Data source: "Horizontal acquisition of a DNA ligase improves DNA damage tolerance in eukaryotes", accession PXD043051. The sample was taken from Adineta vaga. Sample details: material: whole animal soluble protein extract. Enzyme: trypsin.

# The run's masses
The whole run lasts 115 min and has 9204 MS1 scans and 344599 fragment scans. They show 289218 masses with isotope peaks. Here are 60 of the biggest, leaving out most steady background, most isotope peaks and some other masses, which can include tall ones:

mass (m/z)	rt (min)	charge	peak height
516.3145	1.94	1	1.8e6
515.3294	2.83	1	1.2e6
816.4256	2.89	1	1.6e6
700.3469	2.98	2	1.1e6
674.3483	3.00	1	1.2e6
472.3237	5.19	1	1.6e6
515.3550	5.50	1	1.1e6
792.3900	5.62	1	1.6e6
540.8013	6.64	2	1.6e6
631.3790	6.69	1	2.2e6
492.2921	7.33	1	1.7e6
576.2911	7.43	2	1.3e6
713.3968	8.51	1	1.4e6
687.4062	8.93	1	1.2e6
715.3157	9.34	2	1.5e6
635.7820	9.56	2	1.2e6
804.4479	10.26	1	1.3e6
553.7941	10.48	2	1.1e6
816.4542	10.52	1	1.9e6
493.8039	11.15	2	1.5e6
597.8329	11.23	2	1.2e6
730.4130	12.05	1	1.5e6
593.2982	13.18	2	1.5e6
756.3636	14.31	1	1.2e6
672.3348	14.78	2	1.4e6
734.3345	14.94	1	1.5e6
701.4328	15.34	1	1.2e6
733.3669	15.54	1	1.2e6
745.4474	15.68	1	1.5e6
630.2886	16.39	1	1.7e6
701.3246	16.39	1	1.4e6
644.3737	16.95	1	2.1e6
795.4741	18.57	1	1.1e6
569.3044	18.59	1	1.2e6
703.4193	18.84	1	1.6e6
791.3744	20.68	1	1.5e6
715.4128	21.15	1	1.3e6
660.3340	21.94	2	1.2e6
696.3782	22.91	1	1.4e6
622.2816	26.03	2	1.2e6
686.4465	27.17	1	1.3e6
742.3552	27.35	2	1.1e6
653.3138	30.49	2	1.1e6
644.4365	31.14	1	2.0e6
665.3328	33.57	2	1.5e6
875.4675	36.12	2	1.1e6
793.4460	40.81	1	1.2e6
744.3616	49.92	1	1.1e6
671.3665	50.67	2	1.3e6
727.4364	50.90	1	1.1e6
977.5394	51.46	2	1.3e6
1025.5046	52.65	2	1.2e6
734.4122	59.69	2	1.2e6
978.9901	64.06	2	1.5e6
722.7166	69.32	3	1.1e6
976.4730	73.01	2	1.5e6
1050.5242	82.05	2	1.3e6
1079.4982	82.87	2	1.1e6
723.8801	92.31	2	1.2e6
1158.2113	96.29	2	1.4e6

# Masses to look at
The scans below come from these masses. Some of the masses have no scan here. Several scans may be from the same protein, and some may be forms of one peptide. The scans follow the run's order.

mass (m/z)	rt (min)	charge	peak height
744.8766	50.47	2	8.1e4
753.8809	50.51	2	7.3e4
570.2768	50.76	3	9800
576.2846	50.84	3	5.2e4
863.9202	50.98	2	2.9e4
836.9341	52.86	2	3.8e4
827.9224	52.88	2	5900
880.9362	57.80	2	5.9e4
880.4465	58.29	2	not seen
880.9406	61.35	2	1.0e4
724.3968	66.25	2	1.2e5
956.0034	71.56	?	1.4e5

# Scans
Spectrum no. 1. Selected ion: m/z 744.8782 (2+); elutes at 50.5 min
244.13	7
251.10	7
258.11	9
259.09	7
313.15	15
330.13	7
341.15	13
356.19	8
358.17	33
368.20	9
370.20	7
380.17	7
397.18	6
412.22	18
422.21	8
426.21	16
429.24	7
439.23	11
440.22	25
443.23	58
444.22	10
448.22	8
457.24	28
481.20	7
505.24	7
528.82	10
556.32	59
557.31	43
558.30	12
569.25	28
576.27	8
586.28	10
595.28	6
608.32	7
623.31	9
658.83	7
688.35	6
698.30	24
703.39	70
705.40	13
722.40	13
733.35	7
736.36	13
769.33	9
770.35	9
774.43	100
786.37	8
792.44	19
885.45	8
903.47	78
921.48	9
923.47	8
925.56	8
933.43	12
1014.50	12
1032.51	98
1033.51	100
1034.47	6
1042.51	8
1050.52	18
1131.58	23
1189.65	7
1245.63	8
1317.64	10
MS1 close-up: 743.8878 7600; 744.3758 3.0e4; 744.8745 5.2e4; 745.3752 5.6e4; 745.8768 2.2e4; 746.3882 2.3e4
Assigned peaks:
443.23,y4
556.32,y5 +I
703.39,y6 +F
774.43,y7 +A
903.47,y8 +E
1032.51,y9 +E
1131.58,y10 +V
1245.63,y11 +N
623.31,y11++
658.83,y12++ +A
244.13,b3 +TAA
358.17,b4 +N
457.24,b5 +V
586.28,b6 +E
786.37,b8 +EA
933.43,b9 +F
426.21,y4-NH3
885.45,y8-H2O
1014.50,y9-H2O
341.15,b4-NH3
439.23,b5-H2O
440.22,b5-NH3
569.25,b6-NH3
698.30,b7-NH3
769.33,b8-NH3
736.36,parent-NH3++
259.09,EE internal
330.13,EEA internal
1033.51,y9 M+1
Suggested sequence: TAANVEEAFINT(-18.01)AR
Est. probability: 85%
Source protein: a variant or close relative of Tetratricopeptide repeat protein 5 OB fold domain-containing protein (EDS130_LOCUS37507, A0A815MJ79, Adineta ricciae)

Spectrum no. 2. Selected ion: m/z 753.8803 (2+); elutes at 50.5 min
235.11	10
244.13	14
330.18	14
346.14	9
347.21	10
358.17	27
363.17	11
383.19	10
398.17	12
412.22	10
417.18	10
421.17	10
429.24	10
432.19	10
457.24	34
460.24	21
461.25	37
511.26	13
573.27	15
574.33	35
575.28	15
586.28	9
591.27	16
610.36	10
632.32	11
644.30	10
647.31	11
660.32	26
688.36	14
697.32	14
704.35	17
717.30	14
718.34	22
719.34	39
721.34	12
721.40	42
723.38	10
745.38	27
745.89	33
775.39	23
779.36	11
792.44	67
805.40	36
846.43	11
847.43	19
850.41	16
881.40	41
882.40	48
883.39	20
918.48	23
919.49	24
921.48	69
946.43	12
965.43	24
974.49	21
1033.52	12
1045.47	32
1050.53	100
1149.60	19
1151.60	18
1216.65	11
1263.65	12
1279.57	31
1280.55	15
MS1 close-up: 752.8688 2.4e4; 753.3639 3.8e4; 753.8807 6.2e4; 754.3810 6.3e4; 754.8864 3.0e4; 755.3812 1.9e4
Against scan 1, the neutral mass is about 18.00 Da heavier. The peaks in common include that scan's b3, b4, b5 and b6. Shifted by that mass: scan 1's y4 to 461.25, y5 to 574.33, y6 to 721.40, y7 to 792.44, y8 to 921.48.
Assigned peaks:
347.21,y3 +TAR
461.25,y4 +N
574.33,y5 +I
721.40,y6 +F
792.44,y7 +A
921.48,y8 +E
1050.53,y9 +E
1149.60,y10 +V
1263.65,y11 +N
632.32,y11++
244.13,b3 +TAA
358.17,b4 +N
457.24,b5 +V
586.28,b6 +E
330.18,y3-NH3
697.32,b7-H2O
429.24,a5
Suggested sequence: TAANVEEAFINTAR
Est. probability: 99%
Source protein: a variant or close relative of Tetratricopeptide repeat protein 5 OB fold domain-containing protein (EDS130_LOCUS37507, A0A815MJ79, Adineta ricciae)
Probable second peptide in the scan: QYANLLTIC(+57.02)QQR (2+), giving y4 591.27, y5 704.35, y6 805.40, y7 918.48, y10 1216.65

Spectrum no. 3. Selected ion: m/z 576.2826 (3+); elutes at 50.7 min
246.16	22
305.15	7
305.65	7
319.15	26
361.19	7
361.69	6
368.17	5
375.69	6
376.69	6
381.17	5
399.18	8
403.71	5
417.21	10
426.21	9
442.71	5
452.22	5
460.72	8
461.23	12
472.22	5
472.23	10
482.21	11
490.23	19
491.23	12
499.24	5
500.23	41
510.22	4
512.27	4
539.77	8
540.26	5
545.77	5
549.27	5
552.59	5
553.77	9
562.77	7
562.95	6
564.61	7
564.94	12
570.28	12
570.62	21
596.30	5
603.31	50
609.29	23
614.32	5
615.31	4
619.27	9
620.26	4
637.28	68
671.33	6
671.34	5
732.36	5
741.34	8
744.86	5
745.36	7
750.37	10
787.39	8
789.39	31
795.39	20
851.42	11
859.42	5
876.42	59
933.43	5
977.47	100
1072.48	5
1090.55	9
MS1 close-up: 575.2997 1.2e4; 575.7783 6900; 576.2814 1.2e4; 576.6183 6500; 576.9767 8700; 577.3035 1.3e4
Assigned peaks:
246.16,y2 +AR
361.19,y3 +D
490.23,y4 +E
603.31,y5 +L
789.39,y6 +W
876.42,y7 +S
977.47,y8 +T
1090.55,y9 +L
614.32,y10++ +H
671.33,y11++ +N
744.86,y12++ +F
795.39,y13++ +T
500.23,b4
637.28,b5 +H
319.15,b5++
750.37,b6 +L
375.69,b6++
851.42,b7 +T
426.21,b7++
562.77,b9++ +SW
741.34,b12++ +LED
472.22,y4-H2O
368.17,b3-H2O
482.21,b4-H2O
619.27,b5-H2O
620.26,b5-NH3
732.36,b6-H2O
417.21,b7-H2O++
460.72,b8-H2O++
553.77,b9-H2O++
472.23,a4
609.29,a5
570.28,parent-H2O+++
399.18,FNH internal
512.27,FNHL internal
570.62,parent-H2O+++ M+1
745.36,y12++ M+1
Suggested sequence: HTFNHLTSWLEDAR
Est. probability: 99%
Source protein: Tetratricopeptide repeat protein 5 OB fold domain-containing protein (EDS130_LOCUS37507, A0A815MJ79, Adineta ricciae)

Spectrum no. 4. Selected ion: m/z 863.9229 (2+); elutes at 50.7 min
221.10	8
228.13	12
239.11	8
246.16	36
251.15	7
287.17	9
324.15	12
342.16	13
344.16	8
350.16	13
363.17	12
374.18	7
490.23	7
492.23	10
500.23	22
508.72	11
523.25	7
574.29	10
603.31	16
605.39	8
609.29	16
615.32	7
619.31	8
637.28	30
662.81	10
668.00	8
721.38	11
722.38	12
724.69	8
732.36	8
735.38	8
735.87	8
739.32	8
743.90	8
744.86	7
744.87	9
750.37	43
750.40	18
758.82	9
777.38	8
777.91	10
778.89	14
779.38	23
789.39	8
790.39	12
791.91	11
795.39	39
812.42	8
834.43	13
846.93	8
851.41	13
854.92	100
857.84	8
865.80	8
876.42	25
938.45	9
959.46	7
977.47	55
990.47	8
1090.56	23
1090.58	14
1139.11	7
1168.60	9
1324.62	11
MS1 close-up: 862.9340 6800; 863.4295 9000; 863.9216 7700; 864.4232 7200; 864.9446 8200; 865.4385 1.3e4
Same neutral mass as scan 3, at another charge and at about the same time. Recurring here: scan 3's y4, y5, y6, y7, y8, y9, y12++ and y13++.
Assigned peaks:
246.16,y2 +AR
490.23,y4 +ED
603.31,y5 +L
789.39,y6 +W
876.42,y7 +S
977.47,y8 +T
1090.56,y9 +L
744.87,y12++ +FNH
795.39,y13++ +T
239.11,b2 +HT
500.23,b4 +FN
637.28,b5 +H
750.37,b6 +L
851.41,b7 +T
938.45,b8 +S
619.31,b10++ +WL
344.16,y3-NH3
959.46,y8-H2O
1324.62,y11-NH3
662.81,y11-NH3++
735.87,y12-H2O++
221.10,b2-H2O
732.36,b6-H2O
609.29,a5
722.38,a6
854.92,parent-H2O++
251.15,HL internal
363.17,TFN internal
Suggested sequence: HTFNHLTSWLEDAR
Est. probability: 99%
Source protein: Tetratricopeptide repeat protein 5 OB fold domain-containing protein (EDS130_LOCUS37507, A0A815MJ79, Adineta ricciae)

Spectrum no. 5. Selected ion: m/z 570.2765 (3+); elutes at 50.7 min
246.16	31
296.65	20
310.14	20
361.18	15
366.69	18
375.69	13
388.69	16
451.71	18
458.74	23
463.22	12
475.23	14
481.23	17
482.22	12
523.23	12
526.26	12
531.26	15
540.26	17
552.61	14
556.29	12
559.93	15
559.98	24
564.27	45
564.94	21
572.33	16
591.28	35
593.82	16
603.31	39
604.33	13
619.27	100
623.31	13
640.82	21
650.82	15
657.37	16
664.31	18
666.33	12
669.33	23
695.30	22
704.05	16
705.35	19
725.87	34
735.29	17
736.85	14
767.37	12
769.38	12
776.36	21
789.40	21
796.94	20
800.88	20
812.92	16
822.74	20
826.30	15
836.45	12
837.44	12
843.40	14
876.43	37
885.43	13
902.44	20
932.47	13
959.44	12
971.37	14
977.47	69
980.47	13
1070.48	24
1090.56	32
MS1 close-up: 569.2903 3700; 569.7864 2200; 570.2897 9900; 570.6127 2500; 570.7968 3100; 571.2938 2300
Against scan 3, this peptide measures about 18.02 Da lighter. The peaks in common include scan 3's y2, y3, y5, y6, y7, y8 and y9. Shifted by that mass, divided by the ion's charge: scan 3's b4 to 482.22, b5 to 619.27, b5++ to 310.14, b6++ to 366.69.
Assigned peaks:
246.16,y2 +AR
361.18,y3 +D
603.31,y5 +LE
789.40,y6 +W
876.43,y7 +S
977.47,y8 +T
1090.56,y9 +L
482.22,b4
619.27,b5 +H
310.14,b5++
366.69,b6++ +L
902.44,b8-H2O
451.71,b8-H2O++
591.28,a5
564.27,parent-H2O+++
Suggested sequence: HT(-18.01)FNHLTSWLEDAR
Est. probability: 85%
Source protein: Tetratricopeptide repeat protein 5 OB fold domain-containing protein (EDS130_LOCUS37507, A0A815MJ79, Adineta ricciae)

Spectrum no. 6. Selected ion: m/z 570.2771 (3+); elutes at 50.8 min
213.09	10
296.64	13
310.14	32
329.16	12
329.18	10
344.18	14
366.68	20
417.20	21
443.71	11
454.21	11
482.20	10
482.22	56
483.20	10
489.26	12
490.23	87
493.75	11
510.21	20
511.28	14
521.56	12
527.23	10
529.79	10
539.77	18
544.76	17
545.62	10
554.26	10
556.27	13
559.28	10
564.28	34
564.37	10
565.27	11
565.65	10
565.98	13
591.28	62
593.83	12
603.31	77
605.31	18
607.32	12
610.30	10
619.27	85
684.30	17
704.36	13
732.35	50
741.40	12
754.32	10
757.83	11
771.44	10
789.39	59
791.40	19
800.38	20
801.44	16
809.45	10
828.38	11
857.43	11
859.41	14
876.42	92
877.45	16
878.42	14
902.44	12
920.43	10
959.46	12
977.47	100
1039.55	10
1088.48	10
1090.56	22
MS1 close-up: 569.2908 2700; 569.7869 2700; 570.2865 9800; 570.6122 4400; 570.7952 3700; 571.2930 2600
Same precursor as scan 5 and at about the same time. Shared peaks include that scan's b5, b5++, b6++, y5, y6, y7, y8 and y9.
Assigned peaks:
490.23,y4
603.31,y5 +L
789.39,y6 +W
876.42,y7 +S
977.47,y8 +T
1090.56,y9 +L
482.22,b4
619.27,b5 +H
310.14,b5++
732.35,b6 +L
366.68,b6++
417.20,b7++ +T
920.43,b8 +S
610.30,b10++ +WL
859.41,y7-NH3
959.46,y8-H2O
605.31,y10-H2O++
902.44,b8-H2O
544.76,b9-H2O++
591.28,a5
704.36,a6
564.28,parent-H2O+++
Suggested sequence: HT(-18.01)FNHLTSWLEDAR
Est. probability: 80%
Source protein: Tetratricopeptide repeat protein 5 OB fold domain-containing protein (EDS130_LOCUS37507, A0A815MJ79, Adineta ricciae), if the peptide is right

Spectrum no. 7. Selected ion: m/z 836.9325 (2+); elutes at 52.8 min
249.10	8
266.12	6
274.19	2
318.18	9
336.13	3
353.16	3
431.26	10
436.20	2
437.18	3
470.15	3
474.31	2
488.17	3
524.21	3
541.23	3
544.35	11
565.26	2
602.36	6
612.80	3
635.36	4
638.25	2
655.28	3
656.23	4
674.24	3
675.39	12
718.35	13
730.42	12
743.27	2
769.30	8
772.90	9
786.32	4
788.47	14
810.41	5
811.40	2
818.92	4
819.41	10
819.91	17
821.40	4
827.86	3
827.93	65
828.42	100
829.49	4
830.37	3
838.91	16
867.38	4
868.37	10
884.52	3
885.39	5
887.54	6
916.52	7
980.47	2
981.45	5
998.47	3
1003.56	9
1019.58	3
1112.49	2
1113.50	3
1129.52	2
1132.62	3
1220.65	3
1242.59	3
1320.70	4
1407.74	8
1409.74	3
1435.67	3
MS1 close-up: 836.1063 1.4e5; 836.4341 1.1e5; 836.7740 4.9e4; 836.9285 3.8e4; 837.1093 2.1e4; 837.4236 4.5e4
Assigned peaks:
318.18,y3 +GNK
431.26,y4 +I
544.35,y5 +L
675.39,y6 +M
788.47,y7 +I
887.54,y8 +V
1132.62,y10 +NM
1320.70,y12 +TS
1407.74,y13 +S
772.90,y14++ +H
266.12,b2 +QH
353.16,b3 +S
541.23,b5 +TS
655.28,b6 +N
786.32,b7 +M
885.39,b8 +V
998.47,b9 +I
1129.52,b10 +M
565.26,b10++
1242.59,b11 +L
249.10,b2-NH3
336.13,b3-NH3
436.20,b4-H2O
437.18,b4-NH3
524.21,b5-NH3
638.25,b6-NH3
769.30,b7-NH3
867.38,b8-H2O
868.37,b8-NH3
980.47,b9-H2O
981.45,b9-NH3
1112.49,b10-NH3
612.80,b11-H2O++
827.93,parent-H2O++
828.42,parent-NH3++
Suggested sequence: QHSTSNMVIMLIGNK
Est. probability: 99%
Source protein: Tetratricopeptide repeat protein 5 OB fold domain-containing protein (EDS130_LOCUS37507, A0A815MJ79, Adineta ricciae)

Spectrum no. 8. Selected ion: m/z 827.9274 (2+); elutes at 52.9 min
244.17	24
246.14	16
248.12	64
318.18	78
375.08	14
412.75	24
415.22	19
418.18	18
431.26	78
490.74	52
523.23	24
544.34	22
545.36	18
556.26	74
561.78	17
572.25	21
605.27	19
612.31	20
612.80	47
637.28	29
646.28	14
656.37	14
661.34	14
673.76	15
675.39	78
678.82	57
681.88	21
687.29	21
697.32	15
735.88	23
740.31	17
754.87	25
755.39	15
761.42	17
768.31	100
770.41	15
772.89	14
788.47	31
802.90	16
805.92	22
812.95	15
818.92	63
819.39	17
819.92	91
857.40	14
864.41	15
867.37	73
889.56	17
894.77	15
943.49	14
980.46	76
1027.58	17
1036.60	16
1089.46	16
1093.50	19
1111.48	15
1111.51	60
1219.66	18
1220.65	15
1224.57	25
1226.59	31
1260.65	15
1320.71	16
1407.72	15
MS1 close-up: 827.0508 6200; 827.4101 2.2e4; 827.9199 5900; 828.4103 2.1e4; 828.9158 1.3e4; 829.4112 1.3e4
Assigned peaks: none
Suggested sequence: not identified

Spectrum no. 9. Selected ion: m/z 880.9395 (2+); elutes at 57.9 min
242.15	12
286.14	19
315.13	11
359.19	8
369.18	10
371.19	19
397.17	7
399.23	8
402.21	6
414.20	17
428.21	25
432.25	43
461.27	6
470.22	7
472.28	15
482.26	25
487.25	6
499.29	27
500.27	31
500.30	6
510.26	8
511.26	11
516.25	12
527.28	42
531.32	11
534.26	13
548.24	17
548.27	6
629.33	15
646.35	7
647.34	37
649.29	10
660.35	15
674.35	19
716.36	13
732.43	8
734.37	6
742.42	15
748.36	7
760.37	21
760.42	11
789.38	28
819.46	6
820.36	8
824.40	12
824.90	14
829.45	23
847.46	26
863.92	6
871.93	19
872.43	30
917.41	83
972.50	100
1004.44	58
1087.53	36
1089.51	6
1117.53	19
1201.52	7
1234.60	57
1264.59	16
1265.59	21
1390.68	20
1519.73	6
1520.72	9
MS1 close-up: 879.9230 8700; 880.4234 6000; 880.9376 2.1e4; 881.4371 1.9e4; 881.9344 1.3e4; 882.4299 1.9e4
Assigned peaks:
432.25,y4
531.32,y5 +V
660.35,y6 +E
972.50,y9 +PTN
1087.53,y10 +D
1234.60,y11 +F
1390.68,y13 +GV
1519.73,y14 +E
760.37,y14++
824.40,y15++ +Q
242.15,b2 +IQ
371.19,b3 +E
428.21,b4 +G
527.28,b5 +V
674.35,b6 +F
789.38,b7 +D
510.26,b5-NH3
499.29,a5
871.93,parent-H2O++
872.43,parent-NH3++
286.14,EGV internal
315.13,QEG internal
824.90,y15++ M+1
1520.72,y14 M+1
Suggested sequence: IQEGVFDPTNEVN(+0.98)GIK
Est. probability: 95%
Source protein: a variant or close relative of Tetratricopeptide repeat protein 5 OB fold domain-containing protein (EDS130_LOCUS37507, A0A815MJ79, Adineta ricciae)

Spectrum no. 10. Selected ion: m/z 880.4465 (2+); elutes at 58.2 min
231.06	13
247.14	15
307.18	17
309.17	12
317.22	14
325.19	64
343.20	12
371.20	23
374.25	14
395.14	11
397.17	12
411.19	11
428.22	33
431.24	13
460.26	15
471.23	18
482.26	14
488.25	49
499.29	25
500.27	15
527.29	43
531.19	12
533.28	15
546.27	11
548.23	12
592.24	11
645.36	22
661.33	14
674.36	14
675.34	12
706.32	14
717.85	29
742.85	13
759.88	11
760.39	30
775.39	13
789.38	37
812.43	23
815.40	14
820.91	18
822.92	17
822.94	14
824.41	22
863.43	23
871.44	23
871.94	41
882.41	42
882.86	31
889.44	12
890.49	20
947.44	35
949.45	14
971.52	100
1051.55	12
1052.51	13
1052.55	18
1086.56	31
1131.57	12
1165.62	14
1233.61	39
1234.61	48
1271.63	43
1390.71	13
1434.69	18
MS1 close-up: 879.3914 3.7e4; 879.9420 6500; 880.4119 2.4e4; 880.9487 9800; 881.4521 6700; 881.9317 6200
Against scan 9, the neutral mass is about 0.99 Da lighter. The peaks in common include that scan's b3, b4, b5, b6 and b7. Moved by the same mass, divided by the ion's charge: scan 9's y9 to 971.52, y10 to 1086.56, y11 to 1233.61, y14++ to 759.88.
Assigned peaks:
317.22,y3 +GIK
971.52,y9
1086.56,y10 +D
1233.61,y11 +F
759.88,y14++ +EGV
371.20,b3 +IQE
428.22,b4 +G
527.29,b5 +V
674.36,b6 +F
789.38,b7 +D
815.40,y15-NH3++
411.19,b4-NH3
343.20,a3
499.29,a5
871.44,parent-H2O++
871.94,parent-NH3++
1234.61,y11 M+1
Suggested sequence: IQEGVFDPTNEVNGIK
Est. probability: 90%
Source protein: a variant or close relative of Tetratricopeptide repeat protein 5 OB fold domain-containing protein (EDS130_LOCUS37507, A0A815MJ79, Adineta ricciae)

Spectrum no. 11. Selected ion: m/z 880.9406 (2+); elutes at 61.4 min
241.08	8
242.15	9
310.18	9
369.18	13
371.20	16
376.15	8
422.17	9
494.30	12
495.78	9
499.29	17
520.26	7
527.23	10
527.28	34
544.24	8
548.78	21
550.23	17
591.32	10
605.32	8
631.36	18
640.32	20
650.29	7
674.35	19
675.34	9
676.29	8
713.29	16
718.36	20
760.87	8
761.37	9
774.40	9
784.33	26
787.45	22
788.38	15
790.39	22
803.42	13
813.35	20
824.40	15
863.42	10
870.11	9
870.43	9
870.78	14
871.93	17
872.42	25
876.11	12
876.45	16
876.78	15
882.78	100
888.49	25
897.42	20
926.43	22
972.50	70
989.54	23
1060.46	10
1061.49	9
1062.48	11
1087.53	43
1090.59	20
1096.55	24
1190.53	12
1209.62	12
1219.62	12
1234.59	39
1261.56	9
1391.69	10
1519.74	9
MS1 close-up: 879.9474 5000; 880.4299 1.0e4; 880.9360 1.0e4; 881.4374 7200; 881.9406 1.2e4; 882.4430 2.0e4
Same precursor as scan 9, but 3 min later. Shared peaks include that scan's b3, b5, b6, y9, y10, y11, y14 and y15++.
Assigned peaks:
774.40,y7
972.50,y9 +PT
1087.53,y10 +D
1234.59,y11 +F
1519.74,y14 +EGV
824.40,y15++ +Q
242.15,b2 +IQ
371.20,b3 +E
527.28,b5 +GV
674.35,b6 +F
499.29,a5
871.93,parent-H2O++
872.42,parent-NH3++
Suggested sequence: IQEGVFDPTNEVN(+0.98)GIK
Est. probability: 70%
Other possibilities: IQEGVFDPTN(+0.98)EVNGIK (prob. 15%)
Source protein: a variant or close relative of Tetratricopeptide repeat protein 5 OB fold domain-containing protein (EDS130_LOCUS37507, A0A815MJ79, Adineta ricciae)

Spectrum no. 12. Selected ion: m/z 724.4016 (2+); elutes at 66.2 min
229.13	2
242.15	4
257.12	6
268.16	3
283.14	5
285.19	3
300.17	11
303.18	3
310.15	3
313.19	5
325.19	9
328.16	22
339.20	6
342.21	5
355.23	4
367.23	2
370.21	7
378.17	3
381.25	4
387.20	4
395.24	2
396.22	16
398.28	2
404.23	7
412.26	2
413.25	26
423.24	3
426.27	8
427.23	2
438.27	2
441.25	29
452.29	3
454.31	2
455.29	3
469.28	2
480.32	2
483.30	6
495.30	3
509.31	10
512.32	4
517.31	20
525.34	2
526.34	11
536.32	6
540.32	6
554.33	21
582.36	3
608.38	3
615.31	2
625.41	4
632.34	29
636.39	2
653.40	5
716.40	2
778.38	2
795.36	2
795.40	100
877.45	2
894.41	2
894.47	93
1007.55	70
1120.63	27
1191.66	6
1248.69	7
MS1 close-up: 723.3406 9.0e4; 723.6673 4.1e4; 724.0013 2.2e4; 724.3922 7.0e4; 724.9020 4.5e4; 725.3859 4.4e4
Assigned peaks:
303.18,y2 +QR
404.23,y3 +T
517.31,y4 +I
632.34,y5 +D
795.40,y6 +Y
894.47,y7 +V
1007.55,y8 +L
1120.63,y9 +L
1191.66,y10 +A
1248.69,y11 +G
257.12,b4
328.16,b5 +A
441.25,b6 +L
554.33,b7 +L
653.40,b8 +V
387.20,y3-NH3
615.31,y5-NH3
778.38,y6-NH3
877.45,y7-NH3
310.15,b5-H2O
423.24,b6-H2O
536.32,b7-H2O
300.17,a5
413.25,a6
526.34,a7
625.41,a8
242.15,GAL internal
313.19,AGAL internal
355.23,GALL internal
378.17,VYD internal
Suggested sequence: GAAGALLVYDITQR
Est. probability: 99%
Source protein: Tetratricopeptide repeat protein 5 OB fold domain-containing protein (EDS130_LOCUS37507, A0A815MJ79, Adineta ricciae)

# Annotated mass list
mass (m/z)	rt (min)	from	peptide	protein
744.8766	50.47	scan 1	TAANVEEAFINT(-18.01)AR	a variant or close relative of Tetratricopeptide repeat protein 5 OB fold domain-containing protein (A0A815MJ79)
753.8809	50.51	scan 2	TAANVEEAFINTAR	a variant or close relative of Tetratricopeptide repeat protein 5 OB fold domain-containing protein (A0A815MJ79)
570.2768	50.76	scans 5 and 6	HT(-18.01)FNHLTSWLEDAR	Tetratricopeptide repeat protein 5 OB fold domain-containing protein (A0A815MJ79)
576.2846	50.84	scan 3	HTFNHLTSWLEDAR	Tetratricopeptide repeat protein 5 OB fold domain-containing protein (A0A815MJ79)
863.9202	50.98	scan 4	HTFNHLTSWLEDAR	Tetratricopeptide repeat protein 5 OB fold domain-containing protein (A0A815MJ79)
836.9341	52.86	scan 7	QHSTSNMVIMLIGNK	Tetratricopeptide repeat protein 5 OB fold domain-containing protein (A0A815MJ79)
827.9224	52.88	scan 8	unassigned	-
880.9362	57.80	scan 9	IQEGVFDPTNEVN(+0.98)GIK	a variant or close relative of Tetratricopeptide repeat protein 5 OB fold domain-containing protein (A0A815MJ79)
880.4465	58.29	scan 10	IQEGVFDPTNEVNGIK	a variant or close relative of Tetratricopeptide repeat protein 5 OB fold domain-containing protein (A0A815MJ79)
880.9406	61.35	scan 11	IQEGVFDPTNEVN(+0.98)GIK (site uncertain)	a variant or close relative of Tetratricopeptide repeat protein 5 OB fold domain-containing protein (A0A815MJ79)
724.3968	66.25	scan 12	GAAGALLVYDITQR	Tetratricopeptide repeat protein 5 OB fold domain-containing protein (A0A815MJ79)
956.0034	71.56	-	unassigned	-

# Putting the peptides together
- Scans 1, 2, 3, 4, 5, 7, 9, 10, 11 and 12: 5 peptides of Tetratricopeptide repeat protein 5 OB fold domain-containing protein (EDS130_LOCUS37507, A0A815MJ79, Adineta ricciae) or of its close relatives. Scan 6 may belong here too.